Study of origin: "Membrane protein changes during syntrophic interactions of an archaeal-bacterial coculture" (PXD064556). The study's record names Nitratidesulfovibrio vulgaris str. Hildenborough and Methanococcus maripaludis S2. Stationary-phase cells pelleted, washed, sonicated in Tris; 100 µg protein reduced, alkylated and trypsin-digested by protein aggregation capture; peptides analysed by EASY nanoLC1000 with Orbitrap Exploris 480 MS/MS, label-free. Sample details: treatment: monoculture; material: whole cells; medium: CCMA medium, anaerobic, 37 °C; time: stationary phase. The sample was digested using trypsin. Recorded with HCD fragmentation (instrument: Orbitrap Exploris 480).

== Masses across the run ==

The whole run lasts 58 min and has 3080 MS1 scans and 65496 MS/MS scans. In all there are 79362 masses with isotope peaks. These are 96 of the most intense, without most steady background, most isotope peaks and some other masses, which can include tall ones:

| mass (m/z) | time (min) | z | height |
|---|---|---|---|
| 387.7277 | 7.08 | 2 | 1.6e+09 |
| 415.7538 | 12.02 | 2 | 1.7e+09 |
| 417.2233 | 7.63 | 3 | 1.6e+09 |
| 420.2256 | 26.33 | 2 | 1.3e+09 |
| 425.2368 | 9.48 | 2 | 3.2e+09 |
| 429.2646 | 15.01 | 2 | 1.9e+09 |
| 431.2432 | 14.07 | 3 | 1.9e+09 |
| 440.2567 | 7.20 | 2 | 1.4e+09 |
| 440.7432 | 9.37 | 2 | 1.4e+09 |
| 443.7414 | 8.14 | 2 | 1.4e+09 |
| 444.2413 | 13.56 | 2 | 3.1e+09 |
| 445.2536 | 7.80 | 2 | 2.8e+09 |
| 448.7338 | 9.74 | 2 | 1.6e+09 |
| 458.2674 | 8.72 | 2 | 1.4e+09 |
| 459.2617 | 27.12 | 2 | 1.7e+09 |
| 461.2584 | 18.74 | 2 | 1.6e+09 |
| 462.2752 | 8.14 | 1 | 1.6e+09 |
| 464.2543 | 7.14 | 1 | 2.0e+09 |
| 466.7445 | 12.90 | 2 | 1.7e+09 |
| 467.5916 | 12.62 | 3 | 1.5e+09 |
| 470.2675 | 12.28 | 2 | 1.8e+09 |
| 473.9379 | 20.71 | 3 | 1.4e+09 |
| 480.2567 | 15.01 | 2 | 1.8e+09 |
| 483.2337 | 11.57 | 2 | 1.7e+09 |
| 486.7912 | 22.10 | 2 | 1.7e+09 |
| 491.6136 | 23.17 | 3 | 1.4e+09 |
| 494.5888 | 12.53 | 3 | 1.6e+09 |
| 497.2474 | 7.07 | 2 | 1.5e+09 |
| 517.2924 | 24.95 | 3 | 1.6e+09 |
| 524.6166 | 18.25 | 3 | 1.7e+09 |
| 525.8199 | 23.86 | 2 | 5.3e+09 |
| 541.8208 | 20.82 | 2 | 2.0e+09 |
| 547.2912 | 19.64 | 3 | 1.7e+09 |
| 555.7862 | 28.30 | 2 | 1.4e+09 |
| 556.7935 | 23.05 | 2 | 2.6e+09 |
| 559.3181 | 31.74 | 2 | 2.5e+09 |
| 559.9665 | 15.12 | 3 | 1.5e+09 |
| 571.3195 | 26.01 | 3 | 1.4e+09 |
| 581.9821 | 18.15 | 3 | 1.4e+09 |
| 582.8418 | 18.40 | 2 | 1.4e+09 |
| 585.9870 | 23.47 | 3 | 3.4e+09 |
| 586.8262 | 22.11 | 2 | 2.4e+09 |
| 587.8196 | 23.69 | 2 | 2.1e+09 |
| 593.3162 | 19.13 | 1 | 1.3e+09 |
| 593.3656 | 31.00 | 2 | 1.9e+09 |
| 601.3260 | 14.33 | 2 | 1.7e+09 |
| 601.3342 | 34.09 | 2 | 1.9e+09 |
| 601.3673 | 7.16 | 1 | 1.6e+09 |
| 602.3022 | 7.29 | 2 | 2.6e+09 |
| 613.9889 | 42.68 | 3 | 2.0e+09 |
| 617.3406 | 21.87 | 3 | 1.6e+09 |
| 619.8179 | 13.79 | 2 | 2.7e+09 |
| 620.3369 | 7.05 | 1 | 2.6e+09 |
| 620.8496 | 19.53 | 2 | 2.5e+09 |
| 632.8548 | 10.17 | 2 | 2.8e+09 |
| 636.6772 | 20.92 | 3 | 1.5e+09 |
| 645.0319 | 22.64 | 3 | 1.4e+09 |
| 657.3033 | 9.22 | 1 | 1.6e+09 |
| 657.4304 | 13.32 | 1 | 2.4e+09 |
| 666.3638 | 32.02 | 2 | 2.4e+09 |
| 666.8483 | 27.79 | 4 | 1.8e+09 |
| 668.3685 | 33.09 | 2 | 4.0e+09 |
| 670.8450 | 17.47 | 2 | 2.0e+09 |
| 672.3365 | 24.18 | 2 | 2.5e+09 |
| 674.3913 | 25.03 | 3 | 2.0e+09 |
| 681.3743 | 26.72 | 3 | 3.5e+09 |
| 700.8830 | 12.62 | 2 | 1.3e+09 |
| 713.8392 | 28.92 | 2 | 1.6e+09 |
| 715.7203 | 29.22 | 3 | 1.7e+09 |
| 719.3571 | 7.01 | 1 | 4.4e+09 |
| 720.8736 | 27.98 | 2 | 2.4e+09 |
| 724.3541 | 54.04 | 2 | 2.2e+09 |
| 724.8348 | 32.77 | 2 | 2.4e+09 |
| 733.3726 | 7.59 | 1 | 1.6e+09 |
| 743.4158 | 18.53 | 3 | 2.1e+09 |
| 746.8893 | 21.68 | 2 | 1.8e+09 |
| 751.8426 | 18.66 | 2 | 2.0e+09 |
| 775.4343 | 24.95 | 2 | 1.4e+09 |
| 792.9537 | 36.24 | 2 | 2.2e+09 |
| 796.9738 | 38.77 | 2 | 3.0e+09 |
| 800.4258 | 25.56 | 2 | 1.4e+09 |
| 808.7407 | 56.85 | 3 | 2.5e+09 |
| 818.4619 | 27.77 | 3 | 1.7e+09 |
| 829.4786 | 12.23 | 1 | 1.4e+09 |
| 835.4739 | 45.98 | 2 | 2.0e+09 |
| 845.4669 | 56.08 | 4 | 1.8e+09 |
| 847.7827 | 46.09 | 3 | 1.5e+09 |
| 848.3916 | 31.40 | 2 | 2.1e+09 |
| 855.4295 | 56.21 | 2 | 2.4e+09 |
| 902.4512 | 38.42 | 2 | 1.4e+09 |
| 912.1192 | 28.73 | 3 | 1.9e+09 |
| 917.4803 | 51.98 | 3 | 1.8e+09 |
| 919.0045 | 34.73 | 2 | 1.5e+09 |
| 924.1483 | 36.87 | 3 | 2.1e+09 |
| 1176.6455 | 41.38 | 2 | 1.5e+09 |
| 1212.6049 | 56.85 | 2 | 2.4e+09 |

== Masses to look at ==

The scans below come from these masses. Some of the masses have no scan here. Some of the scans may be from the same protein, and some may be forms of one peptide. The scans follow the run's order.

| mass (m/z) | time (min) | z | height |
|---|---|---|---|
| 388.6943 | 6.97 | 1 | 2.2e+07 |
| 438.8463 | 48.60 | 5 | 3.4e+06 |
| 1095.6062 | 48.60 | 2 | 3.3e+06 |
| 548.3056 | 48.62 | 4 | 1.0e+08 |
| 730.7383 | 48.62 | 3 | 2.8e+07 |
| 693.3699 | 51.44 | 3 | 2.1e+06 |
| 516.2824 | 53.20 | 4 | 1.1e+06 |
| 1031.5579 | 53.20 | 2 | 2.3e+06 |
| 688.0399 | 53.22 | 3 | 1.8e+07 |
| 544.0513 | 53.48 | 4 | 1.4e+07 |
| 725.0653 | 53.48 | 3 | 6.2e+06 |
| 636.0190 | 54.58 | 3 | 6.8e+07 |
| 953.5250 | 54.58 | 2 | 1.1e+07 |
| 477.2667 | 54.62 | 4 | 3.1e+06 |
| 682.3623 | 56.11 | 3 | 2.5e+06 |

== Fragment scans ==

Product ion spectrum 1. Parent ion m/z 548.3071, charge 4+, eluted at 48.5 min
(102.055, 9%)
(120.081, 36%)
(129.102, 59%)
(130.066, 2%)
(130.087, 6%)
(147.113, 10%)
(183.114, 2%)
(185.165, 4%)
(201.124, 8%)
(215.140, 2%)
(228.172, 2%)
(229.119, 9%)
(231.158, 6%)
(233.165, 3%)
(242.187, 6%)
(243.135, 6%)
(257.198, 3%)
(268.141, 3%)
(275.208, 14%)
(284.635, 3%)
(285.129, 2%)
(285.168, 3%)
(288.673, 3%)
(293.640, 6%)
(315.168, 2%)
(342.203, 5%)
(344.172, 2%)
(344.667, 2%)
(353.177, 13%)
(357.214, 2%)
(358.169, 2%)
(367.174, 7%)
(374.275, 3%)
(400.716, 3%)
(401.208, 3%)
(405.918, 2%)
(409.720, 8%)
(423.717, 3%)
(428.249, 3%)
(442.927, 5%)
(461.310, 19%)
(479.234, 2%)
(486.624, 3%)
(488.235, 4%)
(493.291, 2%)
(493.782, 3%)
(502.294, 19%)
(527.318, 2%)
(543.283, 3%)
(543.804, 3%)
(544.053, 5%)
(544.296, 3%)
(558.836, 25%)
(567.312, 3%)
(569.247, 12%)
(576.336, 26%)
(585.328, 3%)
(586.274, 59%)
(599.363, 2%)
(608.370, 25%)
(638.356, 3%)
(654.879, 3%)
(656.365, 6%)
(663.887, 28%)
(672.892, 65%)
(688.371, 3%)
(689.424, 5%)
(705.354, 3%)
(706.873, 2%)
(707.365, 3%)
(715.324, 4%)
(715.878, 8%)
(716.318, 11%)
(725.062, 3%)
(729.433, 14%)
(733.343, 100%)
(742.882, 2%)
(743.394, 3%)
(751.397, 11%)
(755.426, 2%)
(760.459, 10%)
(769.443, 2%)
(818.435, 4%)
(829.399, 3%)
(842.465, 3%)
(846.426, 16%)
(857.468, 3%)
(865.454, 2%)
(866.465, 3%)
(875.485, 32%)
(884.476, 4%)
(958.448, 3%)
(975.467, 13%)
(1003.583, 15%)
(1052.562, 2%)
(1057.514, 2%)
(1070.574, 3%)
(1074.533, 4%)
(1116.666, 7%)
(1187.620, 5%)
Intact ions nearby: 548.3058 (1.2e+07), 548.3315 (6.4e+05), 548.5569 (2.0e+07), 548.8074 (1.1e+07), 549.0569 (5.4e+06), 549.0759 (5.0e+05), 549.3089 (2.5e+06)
Possible peptides: {"QRWDFIEVLKDALDSVKK": 0.99}
Annotation:
immonium E 102.055
immonium F 120.081
y1-18 129.102
y1-17 130.087
y1 147.113
int EV-28 201.124
int IE-28 215.140
int VK 228.172
int EV 229.119
y4^2 231.158
int LK 242.187
int IE 243.135
y2-18 257.198
b2-17 268.141
y2 275.208
b4-18^2 284.635
b4-17^2 285.129
b2 285.168
y5^2 288.673
b4^2 293.640
int KDA 315.168
int IEV 342.203
int LKD 357.214
b5-18^2 358.169
b5^2 367.174
y3 374.275
y11^3 405.918
b6^2 423.717
int LKDA 428.249
y4 461.310
b7-18^2 479.234
y13^3 486.624
b7^2 488.235
y9-18^2 493.291
y9-17^2 493.782
y9^2 502.294
p-18^4 543.804
p-17^4 544.053
y10^2 558.836
b4-17 569.247
y5 576.336
b4 586.274
y11-18^2 599.363
y11^2 608.370
y12-18^2 663.887
y12^2 672.892
y6 689.424
b11-18^2 706.873
b11-17^2 707.365
b11^2 715.878
b5-17 716.318
y13^2 729.433
b5 733.343
b12-17^2 742.882
b12^2 751.397
y7 760.459
a6 818.435
b6-17 829.399
b6 846.426
y8-18 857.468
b14^2 865.454
y8 875.485
b7-17 958.448
b7 975.467
y9 1003.583
b8-17 1057.514
b8 1074.533
y10 1116.666
b9 1187.620

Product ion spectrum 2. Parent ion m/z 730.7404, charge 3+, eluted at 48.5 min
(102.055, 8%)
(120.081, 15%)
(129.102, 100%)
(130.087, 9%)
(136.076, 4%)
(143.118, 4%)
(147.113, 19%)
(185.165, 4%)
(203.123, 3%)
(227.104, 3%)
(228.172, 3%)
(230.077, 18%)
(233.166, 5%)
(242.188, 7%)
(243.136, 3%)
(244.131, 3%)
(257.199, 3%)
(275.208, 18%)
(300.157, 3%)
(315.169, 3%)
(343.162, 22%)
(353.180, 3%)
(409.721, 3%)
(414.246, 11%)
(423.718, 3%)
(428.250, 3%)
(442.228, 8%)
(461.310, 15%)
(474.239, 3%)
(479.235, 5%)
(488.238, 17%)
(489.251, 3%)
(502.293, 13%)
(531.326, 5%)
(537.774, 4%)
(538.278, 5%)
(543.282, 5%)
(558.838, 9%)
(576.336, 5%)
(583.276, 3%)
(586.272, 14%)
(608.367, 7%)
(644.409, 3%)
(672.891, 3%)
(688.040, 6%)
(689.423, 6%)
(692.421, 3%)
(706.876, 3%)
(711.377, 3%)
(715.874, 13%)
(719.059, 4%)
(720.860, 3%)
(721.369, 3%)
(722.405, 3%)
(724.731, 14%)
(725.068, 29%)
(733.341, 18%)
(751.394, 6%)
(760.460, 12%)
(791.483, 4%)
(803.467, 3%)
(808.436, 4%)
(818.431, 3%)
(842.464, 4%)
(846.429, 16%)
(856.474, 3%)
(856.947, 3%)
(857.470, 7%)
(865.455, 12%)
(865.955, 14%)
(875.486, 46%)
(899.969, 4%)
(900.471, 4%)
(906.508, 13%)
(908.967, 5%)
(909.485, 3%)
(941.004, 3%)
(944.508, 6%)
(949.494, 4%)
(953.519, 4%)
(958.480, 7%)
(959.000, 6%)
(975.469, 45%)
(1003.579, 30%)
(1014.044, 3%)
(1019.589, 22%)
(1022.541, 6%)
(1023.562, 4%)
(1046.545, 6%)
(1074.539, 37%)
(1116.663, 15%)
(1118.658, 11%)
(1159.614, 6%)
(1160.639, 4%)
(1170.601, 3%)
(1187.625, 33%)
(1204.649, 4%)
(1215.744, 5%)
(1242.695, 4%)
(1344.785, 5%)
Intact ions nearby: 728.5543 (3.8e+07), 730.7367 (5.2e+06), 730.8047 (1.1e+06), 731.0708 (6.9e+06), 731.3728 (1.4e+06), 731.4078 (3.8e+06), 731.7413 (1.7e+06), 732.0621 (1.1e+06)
The same neutral mass as scan 1, at another charge and at about the same time. Recurring here: that scan's y7, y8, y9, y9^2, y10, y10^2, y11^2 and y12^2.
Possible peptides: {"QRWDFIEVLKDALDSVKK": 0.98}
Annotation:
immonium E 102.055
immonium F 120.081
y1-18 129.102
y1-17 130.087
y1 147.113
int VK 228.172
int LK 242.188
int IE 243.136
int KD 244.131
y2-18 257.199
y2 275.208
int DAL 300.157
int KDA 315.169
b6^2 423.718
int LKDA 428.250
y4 461.310
b7-18^2 479.235
b7^2 488.238
y9^2 502.293
b8^2 537.774
b8^2 iso1 538.278
y10^2 558.838
y5 576.336
b4 586.272
y11^2 608.367
y12^2 672.891
y6 689.423
b11-18^2 706.876
b11^2 715.874
p-18^3 724.731
p-17^3 725.068
b5 733.341
b12^2 751.394
y7 760.460
a6 818.431
b6 846.429
b14-17^2 856.947
y8-18 857.470
b14^2 865.455
b14^2 iso1 865.955
y8 875.486
b15-18^2 899.969
b15-18^2 iso1 900.471
b15^2 908.967
y16-18^2 944.508
b16-18^2 949.494
y16^2 953.519
b7 975.469
y9 1003.579
b17-17^2 1014.044
b17^2 1022.541
a8 1046.545
b8 1074.539
y10 1116.663
b9-17 1170.601
b9 1187.625
y11 1215.744
y12 1344.785

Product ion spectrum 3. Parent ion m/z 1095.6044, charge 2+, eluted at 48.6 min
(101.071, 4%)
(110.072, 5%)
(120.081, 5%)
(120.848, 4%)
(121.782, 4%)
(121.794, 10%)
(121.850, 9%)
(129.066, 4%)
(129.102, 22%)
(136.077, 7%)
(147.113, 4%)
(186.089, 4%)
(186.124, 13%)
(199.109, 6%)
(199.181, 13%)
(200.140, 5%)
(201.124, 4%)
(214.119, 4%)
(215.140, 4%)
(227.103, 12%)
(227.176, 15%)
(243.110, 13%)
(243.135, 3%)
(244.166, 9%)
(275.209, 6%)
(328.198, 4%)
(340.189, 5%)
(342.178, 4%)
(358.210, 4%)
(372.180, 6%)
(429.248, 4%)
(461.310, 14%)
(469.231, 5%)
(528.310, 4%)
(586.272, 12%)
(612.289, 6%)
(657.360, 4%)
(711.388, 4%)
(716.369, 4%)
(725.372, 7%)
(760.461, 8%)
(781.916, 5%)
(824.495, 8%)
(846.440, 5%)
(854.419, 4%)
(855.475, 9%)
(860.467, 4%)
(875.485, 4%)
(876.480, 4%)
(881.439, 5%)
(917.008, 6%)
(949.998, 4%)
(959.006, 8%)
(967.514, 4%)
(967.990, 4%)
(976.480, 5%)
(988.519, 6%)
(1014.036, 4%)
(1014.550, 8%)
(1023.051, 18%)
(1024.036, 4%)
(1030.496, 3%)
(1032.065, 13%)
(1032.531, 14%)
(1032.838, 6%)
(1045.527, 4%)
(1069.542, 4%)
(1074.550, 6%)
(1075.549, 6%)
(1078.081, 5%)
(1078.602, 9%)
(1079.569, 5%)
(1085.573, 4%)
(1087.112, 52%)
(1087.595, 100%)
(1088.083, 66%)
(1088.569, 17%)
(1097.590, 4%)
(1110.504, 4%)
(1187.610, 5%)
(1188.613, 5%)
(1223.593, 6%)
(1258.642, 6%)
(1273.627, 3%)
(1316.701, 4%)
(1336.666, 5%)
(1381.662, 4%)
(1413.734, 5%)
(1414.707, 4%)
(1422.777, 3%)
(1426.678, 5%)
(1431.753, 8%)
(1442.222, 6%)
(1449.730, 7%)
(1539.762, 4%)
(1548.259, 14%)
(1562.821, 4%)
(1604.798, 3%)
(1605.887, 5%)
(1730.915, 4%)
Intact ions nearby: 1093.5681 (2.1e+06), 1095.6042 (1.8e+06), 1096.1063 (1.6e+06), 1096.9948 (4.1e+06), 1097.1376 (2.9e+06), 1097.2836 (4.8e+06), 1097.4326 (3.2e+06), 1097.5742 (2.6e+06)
Same neutral mass as scan 1, at another charge and at about the same time. Recurring here: scan 1's b6, b8, b9, y1, y2, y4, y7 and y8.
Possible peptides: {"QRWDFIEVLKDALDSVKK": 0.90}
Annotation:
a1 101.071
immonium F 120.081
y1-18 129.102
y1 147.113
y2 275.209
y4 461.310
b4 586.272
y7 760.461
b6 846.440
y15^2 860.467
y8 875.485
y8 iso1 876.480
b16-17^2 949.998
b17-17^2 1014.036
y17-17^2 1023.051
b8 1074.550
b8 iso1 1075.549
b9 1187.610
b9 iso1 1188.613
b11-17 1413.734

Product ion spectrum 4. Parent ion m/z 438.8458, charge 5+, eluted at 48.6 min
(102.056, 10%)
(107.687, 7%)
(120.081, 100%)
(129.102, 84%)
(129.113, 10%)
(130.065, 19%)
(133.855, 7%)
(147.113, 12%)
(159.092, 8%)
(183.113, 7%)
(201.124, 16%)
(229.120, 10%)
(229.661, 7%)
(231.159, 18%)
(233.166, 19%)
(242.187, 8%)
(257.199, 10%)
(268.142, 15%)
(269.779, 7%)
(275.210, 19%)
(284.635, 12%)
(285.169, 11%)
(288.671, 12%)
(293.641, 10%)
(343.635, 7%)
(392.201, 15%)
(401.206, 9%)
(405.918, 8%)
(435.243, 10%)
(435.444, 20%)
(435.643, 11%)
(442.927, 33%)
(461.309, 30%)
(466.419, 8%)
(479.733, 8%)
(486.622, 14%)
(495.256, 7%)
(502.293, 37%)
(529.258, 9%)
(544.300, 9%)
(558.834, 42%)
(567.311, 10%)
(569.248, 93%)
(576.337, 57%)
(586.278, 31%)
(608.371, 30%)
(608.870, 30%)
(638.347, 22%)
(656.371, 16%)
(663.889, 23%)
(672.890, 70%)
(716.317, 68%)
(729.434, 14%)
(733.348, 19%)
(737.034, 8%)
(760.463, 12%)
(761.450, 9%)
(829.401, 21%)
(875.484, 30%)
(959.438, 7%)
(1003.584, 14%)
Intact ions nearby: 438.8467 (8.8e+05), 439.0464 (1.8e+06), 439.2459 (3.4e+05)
The same neutral mass as scan 3, at another charge and at about the same time. Recurring here: that scan's b4, y1, y2, y4, y7 and y8.
Possible peptides: {"QRWDFIEVLKDALDSVKK": 0.99}
Annotation:
immonium E 102.056
immonium F 120.081
y1-18 129.102
immonium R 129.113
y1 147.113
immonium W 159.092
int EV-28 201.124
int EV 229.120
y4^2 231.159
int LK 242.187
y2-18 257.199
b2-17 268.142
y2 275.210
b4-18^2 284.635
b2 285.169
y5^2 288.671
b4^2 293.641
y11^3 405.918
p-18^5 435.243
p-17^5 435.444
p-17^5 iso1 435.643
y4 461.309
b7-17^2 479.733
y13^3 486.622
y9^2 502.293
b8-17^2 529.258
y10^2 558.834
b4-17 569.248
y5 576.337
b4 586.278
y11^2 608.371
y11^2 iso1 608.870
y12-18^2 663.889
y12^2 672.890
b5-17 716.317
y13^2 729.434
b5 733.348
y7 760.463
b6-17 829.401
y8 875.484
y9 1003.584

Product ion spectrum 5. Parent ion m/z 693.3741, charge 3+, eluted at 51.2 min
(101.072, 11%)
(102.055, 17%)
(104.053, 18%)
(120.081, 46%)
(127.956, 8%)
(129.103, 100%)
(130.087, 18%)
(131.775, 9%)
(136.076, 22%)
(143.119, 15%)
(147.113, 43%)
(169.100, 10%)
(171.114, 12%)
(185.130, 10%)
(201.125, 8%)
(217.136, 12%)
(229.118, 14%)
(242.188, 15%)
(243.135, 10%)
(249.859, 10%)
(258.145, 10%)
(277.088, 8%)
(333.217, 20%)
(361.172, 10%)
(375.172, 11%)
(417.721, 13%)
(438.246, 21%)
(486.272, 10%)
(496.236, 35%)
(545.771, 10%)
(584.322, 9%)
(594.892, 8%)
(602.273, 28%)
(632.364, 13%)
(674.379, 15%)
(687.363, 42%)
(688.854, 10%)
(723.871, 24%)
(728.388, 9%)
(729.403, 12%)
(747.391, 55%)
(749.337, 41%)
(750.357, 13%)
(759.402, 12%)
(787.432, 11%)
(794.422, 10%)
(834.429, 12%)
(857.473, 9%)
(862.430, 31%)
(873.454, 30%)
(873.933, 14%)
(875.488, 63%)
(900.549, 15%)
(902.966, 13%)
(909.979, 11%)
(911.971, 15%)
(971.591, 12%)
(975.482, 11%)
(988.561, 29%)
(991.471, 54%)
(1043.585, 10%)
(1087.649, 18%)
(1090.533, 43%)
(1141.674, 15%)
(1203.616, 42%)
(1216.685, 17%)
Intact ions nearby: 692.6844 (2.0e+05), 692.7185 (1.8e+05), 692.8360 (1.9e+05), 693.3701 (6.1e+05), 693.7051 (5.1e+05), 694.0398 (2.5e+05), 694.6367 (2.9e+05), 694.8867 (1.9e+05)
Possible peptides: {"QRW(ox)DFIEVLKDALDSVK": 0.70, "anything else": 0.30}
Annotation:
a1 101.072
immonium E 102.055
immonium F 120.081
y1-18 129.103
y1-17 130.087
y1 147.113
int AL 185.130
int EV-28 201.125
int EV 229.118
int LK 242.188
int IE 243.135
y3 333.217
b5^2 375.172
y8^2 438.246
y9-17^2 486.272
b7^2 496.236
b8^2 545.771
b4 602.273
y6 632.364
p-18^3 687.363
b11^2 723.871
y7 747.391
b5 749.337
b12^2 759.402
y14-18^2 787.432
a6 834.429
y8-18 857.473
b6 862.430
b14^2 873.454
y8 875.488
y9 988.561
b7 991.471
y10 1087.649
b8 1090.533
b9 1203.616
y11 1216.685

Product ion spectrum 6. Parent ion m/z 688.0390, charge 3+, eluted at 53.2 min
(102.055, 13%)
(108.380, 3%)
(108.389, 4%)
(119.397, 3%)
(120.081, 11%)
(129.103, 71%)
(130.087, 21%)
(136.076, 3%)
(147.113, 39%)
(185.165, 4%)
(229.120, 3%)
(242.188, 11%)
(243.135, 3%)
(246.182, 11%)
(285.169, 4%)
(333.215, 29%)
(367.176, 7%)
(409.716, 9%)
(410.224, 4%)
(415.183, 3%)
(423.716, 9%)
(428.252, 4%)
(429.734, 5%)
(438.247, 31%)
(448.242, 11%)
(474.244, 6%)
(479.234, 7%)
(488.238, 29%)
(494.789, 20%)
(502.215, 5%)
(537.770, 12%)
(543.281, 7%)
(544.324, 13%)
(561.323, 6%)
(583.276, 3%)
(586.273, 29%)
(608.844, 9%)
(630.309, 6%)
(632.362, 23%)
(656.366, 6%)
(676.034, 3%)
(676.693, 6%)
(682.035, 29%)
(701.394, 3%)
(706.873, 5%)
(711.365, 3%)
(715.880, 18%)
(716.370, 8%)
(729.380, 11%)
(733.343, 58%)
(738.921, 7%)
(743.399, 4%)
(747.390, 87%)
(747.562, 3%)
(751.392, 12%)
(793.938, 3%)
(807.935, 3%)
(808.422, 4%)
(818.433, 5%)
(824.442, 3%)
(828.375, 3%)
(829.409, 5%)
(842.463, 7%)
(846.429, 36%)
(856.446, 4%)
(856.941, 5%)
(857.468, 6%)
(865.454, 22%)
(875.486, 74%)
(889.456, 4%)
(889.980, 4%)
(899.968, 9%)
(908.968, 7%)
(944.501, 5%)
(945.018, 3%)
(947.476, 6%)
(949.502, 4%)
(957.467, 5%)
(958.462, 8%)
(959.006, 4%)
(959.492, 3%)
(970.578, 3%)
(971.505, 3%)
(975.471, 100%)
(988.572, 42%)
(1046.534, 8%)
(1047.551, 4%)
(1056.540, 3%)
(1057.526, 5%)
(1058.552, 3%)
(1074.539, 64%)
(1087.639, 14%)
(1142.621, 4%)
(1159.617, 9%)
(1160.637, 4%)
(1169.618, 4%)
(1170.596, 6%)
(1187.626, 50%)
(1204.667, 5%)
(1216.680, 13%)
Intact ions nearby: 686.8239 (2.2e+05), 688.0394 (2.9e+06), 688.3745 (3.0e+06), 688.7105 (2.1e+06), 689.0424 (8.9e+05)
Relative to scan 4, the neutral mass is about 128.10 Da lighter. The peaks in common include scan 4's b2, b4, b5 and y1. Shifted by that mass: that scan's y4 to 333.215 (y3 here), y5 to 448.242 (y4 here), y7 to 632.362 (y6 here), y8 to 747.390 (y7 here), y9 to 875.486 (y8 here).
Possible peptides: {"QRWDFIEVLKDALDSVK": 0.99}
Annotation:
immonium E 102.055
immonium F 120.081
y1-18 129.103
y1-17 130.087
y1 147.113
int EV 229.120
int LK 242.188
int IE 243.135
y2 246.182
b2 285.169
y3 333.215
b5^2 367.176
int DALD 415.183
b6^2 423.716
int LKDA 428.252
y8-17^2 429.734
y8^2 438.247
y4 448.242
b7-18^2 479.234
b7^2 488.238
y9^2 494.789
b8^2 537.770
y10^2 544.324
y5 561.323
b4 586.273
y11^2 608.844
y6 632.362
p-18^3 682.035
b11-18^2 706.873
b11^2 715.880
y7-18 729.380
b5 733.343
y13^2 738.921
y7 747.390
b12^2 751.392
b13^2 807.935
a6 818.433
b6-17 829.409
b6 846.429
b14-18^2 856.446
b14-17^2 856.941
y8-18 857.468
b14^2 865.454
y8 875.486
b15-18^2 899.968
b15^2 908.968
a7 947.476
b16-18^2 949.502
b7-18 957.467
y16-17^2 959.006
b7 975.471
y9 988.572
b8 1074.539
y10 1087.639
b9-18 1169.618
b9-17 1170.596
b9 1187.626
y11 1216.680

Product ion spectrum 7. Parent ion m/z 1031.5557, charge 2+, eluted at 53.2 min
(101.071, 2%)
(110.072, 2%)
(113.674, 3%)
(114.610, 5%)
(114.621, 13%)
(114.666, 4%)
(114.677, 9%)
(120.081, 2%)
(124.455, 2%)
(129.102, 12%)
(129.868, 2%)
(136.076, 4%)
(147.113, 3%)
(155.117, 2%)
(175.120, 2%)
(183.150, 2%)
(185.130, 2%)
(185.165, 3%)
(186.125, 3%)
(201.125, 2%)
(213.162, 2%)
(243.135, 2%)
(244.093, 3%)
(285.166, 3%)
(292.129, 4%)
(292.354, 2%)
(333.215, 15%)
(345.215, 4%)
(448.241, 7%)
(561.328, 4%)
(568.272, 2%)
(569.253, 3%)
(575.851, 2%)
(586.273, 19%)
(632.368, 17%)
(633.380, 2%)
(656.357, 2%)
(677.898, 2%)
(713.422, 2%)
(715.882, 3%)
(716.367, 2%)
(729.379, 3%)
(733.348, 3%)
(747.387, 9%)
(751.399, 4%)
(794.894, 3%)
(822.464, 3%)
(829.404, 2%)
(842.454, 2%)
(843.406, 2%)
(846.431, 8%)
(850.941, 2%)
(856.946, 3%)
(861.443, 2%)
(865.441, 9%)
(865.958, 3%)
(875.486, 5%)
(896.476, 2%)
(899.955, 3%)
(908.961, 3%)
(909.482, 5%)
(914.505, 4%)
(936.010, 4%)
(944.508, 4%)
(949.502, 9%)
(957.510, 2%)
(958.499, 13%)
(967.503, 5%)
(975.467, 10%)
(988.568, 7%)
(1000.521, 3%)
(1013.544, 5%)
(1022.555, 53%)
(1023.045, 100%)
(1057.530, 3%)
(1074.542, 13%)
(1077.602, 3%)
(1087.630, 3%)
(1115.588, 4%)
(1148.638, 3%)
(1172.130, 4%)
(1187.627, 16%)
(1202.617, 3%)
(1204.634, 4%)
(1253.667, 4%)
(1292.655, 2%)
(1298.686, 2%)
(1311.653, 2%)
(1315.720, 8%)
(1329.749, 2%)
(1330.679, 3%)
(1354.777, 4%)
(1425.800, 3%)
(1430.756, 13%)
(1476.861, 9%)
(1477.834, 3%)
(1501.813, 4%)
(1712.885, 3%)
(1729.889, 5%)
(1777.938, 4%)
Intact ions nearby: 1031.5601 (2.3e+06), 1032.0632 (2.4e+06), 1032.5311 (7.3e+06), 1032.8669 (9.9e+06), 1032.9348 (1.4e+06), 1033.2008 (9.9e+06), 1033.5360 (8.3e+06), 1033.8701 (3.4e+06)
The same neutral mass as scan 6, at another charge and at about the same time. Recurring here: scan 6's y3, y4, y5, y6, y7, y8, y9 and y10.
Possible peptides: {"QRWDFIEVLKDALDSVK": 0.99}
Annotation:
a1 101.071
immonium F 120.081
y1-18 129.102
y1 147.113
int AL 185.130
int VL-28 185.165
int VL 213.162
int IE 243.135
b2 285.166
y3 333.215
y4 448.241
y5 561.328
b4-18 568.272
b4-17 569.253
b4 586.273
y6 632.368
b11^2 715.882
y7-18 729.379
b5 733.348
y7 747.387
b12^2 751.399
b6-17 829.404
b6 846.431
b14-17^2 856.946
b14^2 865.441
y8 875.486
b15-18^2 899.955
b15^2 908.961
b16-18^2 949.502
b16^2 958.499
b7 975.467
y9 988.568
p-18^2 1022.555
p-17^2 1023.045
b8-17 1057.530
b8 1074.542
y10 1087.630
b9 1187.627
b10-17 1298.686
b10 1315.720
y12 1329.749
b11 1430.756
b14-17 1712.885
b14 1729.889
y15 1777.938

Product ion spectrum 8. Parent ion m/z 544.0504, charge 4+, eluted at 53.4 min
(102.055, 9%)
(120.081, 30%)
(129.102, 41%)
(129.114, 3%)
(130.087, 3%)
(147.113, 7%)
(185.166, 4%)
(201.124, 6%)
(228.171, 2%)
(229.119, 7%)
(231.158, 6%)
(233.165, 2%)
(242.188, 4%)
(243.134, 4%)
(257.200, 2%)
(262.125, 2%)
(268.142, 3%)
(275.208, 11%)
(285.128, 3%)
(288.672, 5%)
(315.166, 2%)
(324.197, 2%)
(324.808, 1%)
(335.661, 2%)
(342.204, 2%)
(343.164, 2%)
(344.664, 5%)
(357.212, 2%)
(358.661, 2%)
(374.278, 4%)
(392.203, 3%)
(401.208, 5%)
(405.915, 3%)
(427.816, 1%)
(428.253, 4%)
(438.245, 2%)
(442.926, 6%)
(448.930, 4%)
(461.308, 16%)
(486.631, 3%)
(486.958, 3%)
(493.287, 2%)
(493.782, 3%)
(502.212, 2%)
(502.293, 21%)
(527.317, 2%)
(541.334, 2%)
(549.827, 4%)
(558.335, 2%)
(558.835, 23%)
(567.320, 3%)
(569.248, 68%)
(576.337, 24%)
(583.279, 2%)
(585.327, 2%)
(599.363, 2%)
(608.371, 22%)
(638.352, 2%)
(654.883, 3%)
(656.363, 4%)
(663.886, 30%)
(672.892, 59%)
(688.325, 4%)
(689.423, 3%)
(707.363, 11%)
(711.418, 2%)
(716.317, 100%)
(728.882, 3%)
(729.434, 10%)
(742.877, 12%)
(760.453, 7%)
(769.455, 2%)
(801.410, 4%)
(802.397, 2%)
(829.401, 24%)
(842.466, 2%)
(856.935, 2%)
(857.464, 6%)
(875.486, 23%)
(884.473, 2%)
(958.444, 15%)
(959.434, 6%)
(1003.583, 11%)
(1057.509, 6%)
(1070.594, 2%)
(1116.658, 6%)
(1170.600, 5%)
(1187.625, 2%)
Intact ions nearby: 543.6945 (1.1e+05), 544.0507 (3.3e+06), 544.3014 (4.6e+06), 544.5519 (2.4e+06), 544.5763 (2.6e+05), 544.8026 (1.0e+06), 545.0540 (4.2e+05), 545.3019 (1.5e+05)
Relative to scan 4, the neutral mass is about 17.02 Da lighter. Shared peaks include scan 4's y9, y9^2, y10^2, y11^2, y11^3, y12^2, y13^2 and y13^3. Moved by the same mass, divided by the ion's charge: that scan's b2 to 268.142, b4 to 569.248, b4^2 to 285.128, b5 to 716.317.
Possible peptides: {"(pyro)-QRWDFIEVLKDALDSVKK": 0.99}
Annotation:
immonium E 102.055
immonium F 120.081
y1-18 129.102
immonium R 129.114
y1-17 130.087
y1 147.113
int EV-28 201.124
int VK 228.171
int EV 229.119
y4^2 231.158
int LK 242.188
int IE 243.134
y2-18 257.200
b2 268.142
y2 275.208
b4^2 285.128
y5^2 288.672
int KDA 315.166
int IEV 342.204
int LKD 357.212
b5^2 358.661
y3 374.278
y11^3 405.915
int LKDA 428.253
y8^2 438.245
y12^3 448.930
y4 461.308
y13^3 486.631
y9-18^2 493.287
y9-17^2 493.782
y9^2 502.293
y10-18^2 549.827
y10^2 558.835
b4 569.248
y5 576.337
y11-18^2 599.363
y11^2 608.371
y12-18^2 663.886
y12^2 672.892
a5 688.325
y6 689.423
b11^2 707.363
b5 716.317
y13^2 729.434
b12^2 742.877
y7 760.453
a6 801.410
b6 829.401
b14^2 856.935
y8 875.486
b7 958.444
y9 1003.583
b8 1057.509
y10 1116.658
b9 1170.600

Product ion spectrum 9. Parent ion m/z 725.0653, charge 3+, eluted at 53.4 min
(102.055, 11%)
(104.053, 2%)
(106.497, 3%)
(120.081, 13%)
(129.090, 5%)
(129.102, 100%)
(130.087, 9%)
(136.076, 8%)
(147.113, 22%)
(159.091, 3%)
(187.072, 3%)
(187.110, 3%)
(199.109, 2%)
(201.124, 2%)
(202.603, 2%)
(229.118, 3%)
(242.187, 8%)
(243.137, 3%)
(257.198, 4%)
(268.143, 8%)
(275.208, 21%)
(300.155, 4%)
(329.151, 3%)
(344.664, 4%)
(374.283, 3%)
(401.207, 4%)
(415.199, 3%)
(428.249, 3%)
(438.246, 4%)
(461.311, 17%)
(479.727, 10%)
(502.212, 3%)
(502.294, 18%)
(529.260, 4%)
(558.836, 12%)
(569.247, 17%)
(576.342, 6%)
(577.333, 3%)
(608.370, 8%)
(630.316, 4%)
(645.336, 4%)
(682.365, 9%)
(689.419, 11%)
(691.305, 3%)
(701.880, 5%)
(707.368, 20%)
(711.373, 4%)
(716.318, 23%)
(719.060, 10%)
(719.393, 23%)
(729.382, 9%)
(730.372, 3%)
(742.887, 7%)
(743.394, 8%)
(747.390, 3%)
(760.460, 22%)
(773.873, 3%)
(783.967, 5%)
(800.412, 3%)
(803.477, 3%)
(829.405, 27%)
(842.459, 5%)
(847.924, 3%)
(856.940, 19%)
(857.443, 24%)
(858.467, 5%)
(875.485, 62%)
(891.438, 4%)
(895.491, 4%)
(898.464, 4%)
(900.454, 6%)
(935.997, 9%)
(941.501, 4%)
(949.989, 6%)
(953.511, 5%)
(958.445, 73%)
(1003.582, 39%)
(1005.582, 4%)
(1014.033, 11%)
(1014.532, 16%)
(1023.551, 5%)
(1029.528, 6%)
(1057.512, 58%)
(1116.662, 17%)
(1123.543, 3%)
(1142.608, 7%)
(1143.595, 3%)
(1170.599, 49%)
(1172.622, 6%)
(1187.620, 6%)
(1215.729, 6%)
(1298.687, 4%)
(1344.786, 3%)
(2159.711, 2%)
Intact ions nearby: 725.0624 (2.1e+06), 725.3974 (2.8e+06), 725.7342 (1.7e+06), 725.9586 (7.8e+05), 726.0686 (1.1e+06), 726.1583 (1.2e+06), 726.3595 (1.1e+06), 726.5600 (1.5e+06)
The same neutral mass as scan 8, at another charge and at about the same time. Recurring here: scan 8's y7, y8, y8^2, y9, y9^2, y10, y10^2 and y11^2.
Possible peptides: {"(pyro)-QRWDFIEVLKDALDSVKK": 0.99}
Annotation:
immonium E 102.055
immonium F 120.081
y1-18 129.102
y1-17 130.087
y1 147.113
immonium W 159.091
int DA 187.072
int SV 187.110
int EV-28 201.124
int EV 229.118
int LK 242.187
int IE 243.137
y2-18 257.198
b2 268.143
y2 275.208
int DAL 300.155
y3 374.283
b6^2 415.199
int LKDA 428.249
y8^2 438.246
y4 461.311
b7^2 479.727
y9^2 502.294
b8^2 529.260
y10^2 558.836
b4 569.247
y5 576.342
y11^2 608.370
y6 689.419
b11^2 707.368
b5 716.318
p-18^3 719.060
p-17^3 719.393
b12^2 742.887
b12^2 iso1 743.394
y7 760.460
b6 829.405
b14-18^2 847.924
b14^2 856.940
b14^2 iso1 857.443
y8-17 858.467
y8 875.485
b15-18^2 891.438
b15^2 900.454
b16^2 949.989
y16^2 953.511
b7 958.445
y9 1003.582
b17^2 1014.033
b17^2 iso1 1014.532
b8 1057.512
y10 1116.662
a9 1142.608
b9 1170.599
y11 1215.729
b10 1298.687
y12 1344.786

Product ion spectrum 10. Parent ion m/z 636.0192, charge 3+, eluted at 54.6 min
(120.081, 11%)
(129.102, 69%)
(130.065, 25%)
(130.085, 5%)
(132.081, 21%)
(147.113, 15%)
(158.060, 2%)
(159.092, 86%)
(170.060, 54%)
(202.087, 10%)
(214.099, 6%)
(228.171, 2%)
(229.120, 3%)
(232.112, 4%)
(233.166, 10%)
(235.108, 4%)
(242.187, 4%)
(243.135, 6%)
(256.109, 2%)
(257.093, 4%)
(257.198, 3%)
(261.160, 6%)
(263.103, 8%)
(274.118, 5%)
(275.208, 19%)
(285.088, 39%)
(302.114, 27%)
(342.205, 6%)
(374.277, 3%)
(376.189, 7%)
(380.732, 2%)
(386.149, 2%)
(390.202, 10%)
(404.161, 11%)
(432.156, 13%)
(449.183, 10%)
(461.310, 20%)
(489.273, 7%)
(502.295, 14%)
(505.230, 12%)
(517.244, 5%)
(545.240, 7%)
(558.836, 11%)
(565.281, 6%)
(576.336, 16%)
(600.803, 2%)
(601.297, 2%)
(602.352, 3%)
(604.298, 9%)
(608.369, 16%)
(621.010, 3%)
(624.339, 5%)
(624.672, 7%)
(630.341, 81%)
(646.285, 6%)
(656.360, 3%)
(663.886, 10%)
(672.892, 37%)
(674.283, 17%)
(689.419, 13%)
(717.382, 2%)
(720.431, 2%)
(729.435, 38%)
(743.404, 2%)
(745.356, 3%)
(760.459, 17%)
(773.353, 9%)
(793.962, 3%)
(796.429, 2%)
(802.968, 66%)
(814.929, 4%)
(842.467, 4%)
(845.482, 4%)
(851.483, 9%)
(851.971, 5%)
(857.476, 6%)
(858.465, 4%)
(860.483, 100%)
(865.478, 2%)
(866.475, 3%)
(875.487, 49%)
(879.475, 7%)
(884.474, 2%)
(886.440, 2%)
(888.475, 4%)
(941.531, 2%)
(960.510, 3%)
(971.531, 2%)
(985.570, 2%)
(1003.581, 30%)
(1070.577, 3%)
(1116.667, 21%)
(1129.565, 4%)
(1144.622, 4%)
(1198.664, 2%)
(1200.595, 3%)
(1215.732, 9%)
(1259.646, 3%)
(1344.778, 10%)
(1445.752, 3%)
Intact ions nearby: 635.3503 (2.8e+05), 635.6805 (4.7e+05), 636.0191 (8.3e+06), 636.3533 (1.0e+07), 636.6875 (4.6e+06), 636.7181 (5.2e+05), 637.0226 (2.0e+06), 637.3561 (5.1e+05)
Against scan 4, the neutral mass is about 284.16 Da lighter. The peaks in common include that scan's y7, y8, y9, y9^2, y10^2, y11^2, y12^2 and y13^2. Moved by the same mass: that scan's b4 to 302.114 (b2 here), b5 to 449.183 (b3 here).
Possible peptides: {"WDFIEVLKDALDSVKK": 0.99}
Annotation:
immonium F 120.081
y1-18 129.102
y1-17 130.085
y1 147.113
immonium W 159.092
int VK 228.171
int EV 229.120
int FI-28 233.166
int DF-28 235.108
int LK 242.187
int IE 243.135
y2-18 257.198
int FI 261.160
int DF 263.103
a2 274.118
y2 275.208
b2 302.114
int IEV 342.205
y3 374.277
int DFI 376.189
y7^2 380.732
int FIE 390.202
b3 449.183
y4 461.310
int FIEV 489.273
y9^2 502.295
int DFIE 505.230
y10^2 558.836
b9-17^2 565.281
y5 576.336
b10-17^2 600.803
y11^2 608.369
p-17^3 630.341
y12-18^2 663.886
y12^2 672.892
y6 689.419
y13-18^2 720.431
y13^2 729.435
y7 760.459
y14-18^2 793.962
y14^2 802.968
y15-18^2 851.483
y15-17^2 851.971
y8-18 857.476
y8-17 858.465
y15^2 860.483
y8 875.487
y9-18 985.570
y9 1003.581
y10 1116.667
b9-17 1129.565
b10-17 1200.595
y11 1215.732
y12 1344.778

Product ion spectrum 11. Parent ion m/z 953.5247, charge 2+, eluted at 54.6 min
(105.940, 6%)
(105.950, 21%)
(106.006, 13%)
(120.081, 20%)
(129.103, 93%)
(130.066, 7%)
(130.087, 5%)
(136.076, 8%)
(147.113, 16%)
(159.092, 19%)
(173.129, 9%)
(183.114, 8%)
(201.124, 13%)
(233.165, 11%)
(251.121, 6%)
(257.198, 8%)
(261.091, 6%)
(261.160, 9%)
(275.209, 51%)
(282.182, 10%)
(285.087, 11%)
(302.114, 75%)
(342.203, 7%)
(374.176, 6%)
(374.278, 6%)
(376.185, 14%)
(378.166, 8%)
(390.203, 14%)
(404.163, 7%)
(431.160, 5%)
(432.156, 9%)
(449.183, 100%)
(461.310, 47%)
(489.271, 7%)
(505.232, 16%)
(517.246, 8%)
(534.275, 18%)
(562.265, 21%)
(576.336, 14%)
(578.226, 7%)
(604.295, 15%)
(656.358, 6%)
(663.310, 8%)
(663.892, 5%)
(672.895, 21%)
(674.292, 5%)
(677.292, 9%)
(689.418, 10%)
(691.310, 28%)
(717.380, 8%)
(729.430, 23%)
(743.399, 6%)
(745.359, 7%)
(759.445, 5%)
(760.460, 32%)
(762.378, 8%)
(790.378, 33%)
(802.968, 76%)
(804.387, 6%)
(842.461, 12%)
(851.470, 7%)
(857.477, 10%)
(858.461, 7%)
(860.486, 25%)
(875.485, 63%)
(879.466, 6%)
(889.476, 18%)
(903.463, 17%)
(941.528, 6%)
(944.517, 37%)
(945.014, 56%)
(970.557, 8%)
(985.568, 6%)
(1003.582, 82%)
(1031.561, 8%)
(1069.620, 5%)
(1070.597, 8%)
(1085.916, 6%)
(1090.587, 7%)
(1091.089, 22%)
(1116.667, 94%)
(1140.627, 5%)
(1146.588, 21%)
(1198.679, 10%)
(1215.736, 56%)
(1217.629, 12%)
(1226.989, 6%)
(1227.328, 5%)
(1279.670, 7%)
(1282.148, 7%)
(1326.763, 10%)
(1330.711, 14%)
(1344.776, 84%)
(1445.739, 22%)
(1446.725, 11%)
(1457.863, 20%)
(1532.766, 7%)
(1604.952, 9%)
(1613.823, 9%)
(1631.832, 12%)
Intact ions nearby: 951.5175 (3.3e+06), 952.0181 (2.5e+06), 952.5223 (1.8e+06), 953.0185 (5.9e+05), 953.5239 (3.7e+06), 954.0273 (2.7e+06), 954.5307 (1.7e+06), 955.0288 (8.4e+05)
The same neutral mass as scan 10, in a different charge state and at about the same time. Recurring here: that scan's y9, y10, y11, y12, y12^2, y13^2, y14^2 and y15^2.
Possible peptides: {"WDFIEVLKDALDSVKK": 0.99}
Annotation:
immonium F 120.081
y1-18 129.103
y1-17 130.087
y1 147.113
immonium W 159.092
int FI-28 233.165
y2-18 257.198
int FI 261.160
y2 275.209
b2 302.114
int IEV 342.203
y3 374.278
int DFI 376.185
int FIE 390.203
b3 449.183
y4 461.310
int FIEV 489.271
int DFIE 505.232
a4 534.275
b4 562.265
y5 576.336
y12-18^2 663.892
y12^2 672.895
y6 689.418
b5 691.310
y13^2 729.430
y7 760.460
b6 790.378
y14^2 802.968
y15-18^2 851.470
y8-18 857.477
y8-17 858.461
y15^2 860.486
y8 875.485
b7 903.463
p-18^2 944.517
p-17^2 945.014
y9-18 985.568
y9 1003.582
b8 1031.561
y10 1116.667
b9 1146.588
y11 1215.736
b10 1217.629
y12-18 1326.763
b11 1330.711
y12 1344.776
b12 1445.739
y13 1457.863
b13 1532.766
b14-18 1613.823
b14 1631.832

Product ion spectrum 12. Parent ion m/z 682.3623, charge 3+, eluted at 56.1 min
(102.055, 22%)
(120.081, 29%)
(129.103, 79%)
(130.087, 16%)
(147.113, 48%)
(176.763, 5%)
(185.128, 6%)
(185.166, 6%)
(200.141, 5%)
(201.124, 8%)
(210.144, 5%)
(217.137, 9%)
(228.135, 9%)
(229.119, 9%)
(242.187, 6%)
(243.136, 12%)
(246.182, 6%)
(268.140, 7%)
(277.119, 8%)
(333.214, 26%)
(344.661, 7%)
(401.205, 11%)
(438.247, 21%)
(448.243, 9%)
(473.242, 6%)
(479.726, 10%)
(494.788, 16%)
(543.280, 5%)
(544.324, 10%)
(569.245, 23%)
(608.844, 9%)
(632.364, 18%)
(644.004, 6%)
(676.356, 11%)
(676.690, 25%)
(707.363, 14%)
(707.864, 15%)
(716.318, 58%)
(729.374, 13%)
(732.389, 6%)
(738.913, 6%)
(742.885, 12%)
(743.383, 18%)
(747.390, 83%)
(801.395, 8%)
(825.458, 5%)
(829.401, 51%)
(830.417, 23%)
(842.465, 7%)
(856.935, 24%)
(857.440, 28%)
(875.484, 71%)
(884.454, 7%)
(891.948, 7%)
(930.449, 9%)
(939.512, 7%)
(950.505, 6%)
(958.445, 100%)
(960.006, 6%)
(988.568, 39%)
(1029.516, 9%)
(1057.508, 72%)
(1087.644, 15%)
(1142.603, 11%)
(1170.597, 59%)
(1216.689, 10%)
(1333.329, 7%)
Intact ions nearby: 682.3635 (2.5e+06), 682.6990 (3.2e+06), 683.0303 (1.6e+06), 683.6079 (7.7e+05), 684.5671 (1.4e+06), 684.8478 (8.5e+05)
Against scan 6, the neutral mass is about 17.03 Da lighter. The peaks in common include scan 6's y8, y8^2, y9, y9^2, y10, y10^2, y11 and y11^2. Moved by the same mass: scan 6's b2 to 268.140, b4 to 569.245, b5 to 716.318, b6 to 829.401, b7 to 958.445.
Possible peptides: {"(pyro)-QRWDFIEVLKDALDSVK": 0.99}
Annotation:
immonium E 102.055
immonium F 120.081
y1-18 129.103
y1-17 130.087
y1 147.113
int AL 185.128
int EV-28 201.124
int EV 229.119
int LK 242.187
int IE 243.136
y2 246.182
b2 268.140
y3 333.214
y8^2 438.247
y4 448.243
b7^2 479.726
y9^2 494.788
y10^2 544.324
b4 569.245
y11^2 608.844
y6 632.364
p-18^3 676.356
p-17^3 676.690
b11^2 707.363
b11^2 iso1 707.864
b5 716.318
y7-18 729.374
b12^2 742.885
b12^2 iso1 743.383
y7 747.390
b6 829.401
b14^2 856.935
b14^2 iso1 857.440
y8 875.484
b15-17^2 891.948
a7 930.449
b7 958.445
y9 988.568
a8 1029.516
b8 1057.508
y10 1087.644
a9 1142.603
b9 1170.597
y11 1216.689

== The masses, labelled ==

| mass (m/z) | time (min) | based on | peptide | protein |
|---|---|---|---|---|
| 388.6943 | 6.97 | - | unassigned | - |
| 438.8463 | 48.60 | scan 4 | QRWDFIEVLKDALDSVKK | CBS domain-containing protein (Q6LYH5) |
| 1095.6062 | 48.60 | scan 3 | QRWDFIEVLKDALDSVKK | CBS domain-containing protein (Q6LYH5) |
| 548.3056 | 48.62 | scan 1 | QRWDFIEVLKDALDSVKK | CBS domain-containing protein (Q6LYH5) |
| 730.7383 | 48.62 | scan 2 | QRWDFIEVLKDALDSVKK | CBS domain-containing protein (Q6LYH5) |
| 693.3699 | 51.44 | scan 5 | QRW(ox)DFIEVLKDALDSVK (uncertain) | CBS domain-containing protein (Q6LYH5), if the peptide is right |
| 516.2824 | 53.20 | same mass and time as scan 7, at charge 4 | QRWDFIEVLKDALDSVK | CBS domain-containing protein (Q6LYH5) |
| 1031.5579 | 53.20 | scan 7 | QRWDFIEVLKDALDSVK | CBS domain-containing protein (Q6LYH5) |
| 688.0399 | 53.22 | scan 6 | QRWDFIEVLKDALDSVK | CBS domain-containing protein (Q6LYH5) |
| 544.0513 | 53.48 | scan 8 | (pyro)-QRWDFIEVLKDALDSVKK | CBS domain-containing protein (Q6LYH5) |
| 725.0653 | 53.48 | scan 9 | (pyro)-QRWDFIEVLKDALDSVKK | CBS domain-containing protein (Q6LYH5) |
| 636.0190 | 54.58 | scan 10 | WDFIEVLKDALDSVKK | CBS domain-containing protein (Q6LYH5) |
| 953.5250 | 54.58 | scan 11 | WDFIEVLKDALDSVKK | CBS domain-containing protein (Q6LYH5) |
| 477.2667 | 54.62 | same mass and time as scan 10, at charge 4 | WDFIEVLKDALDSVKK | CBS domain-containing protein (Q6LYH5) |
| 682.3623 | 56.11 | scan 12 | (pyro)-QRWDFIEVLKDALDSVK | CBS domain-containing protein (Q6LYH5) |

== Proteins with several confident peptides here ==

- Scans 1, 2, 3, 4, 6, 7, 8, 9, 10, 11 and 12: 3 peptides of CBS domain-containing protein (MMP1016, Q6LYH5). These scans cover residues 361-378 of its 413 residues. Scan 5 may belong here too.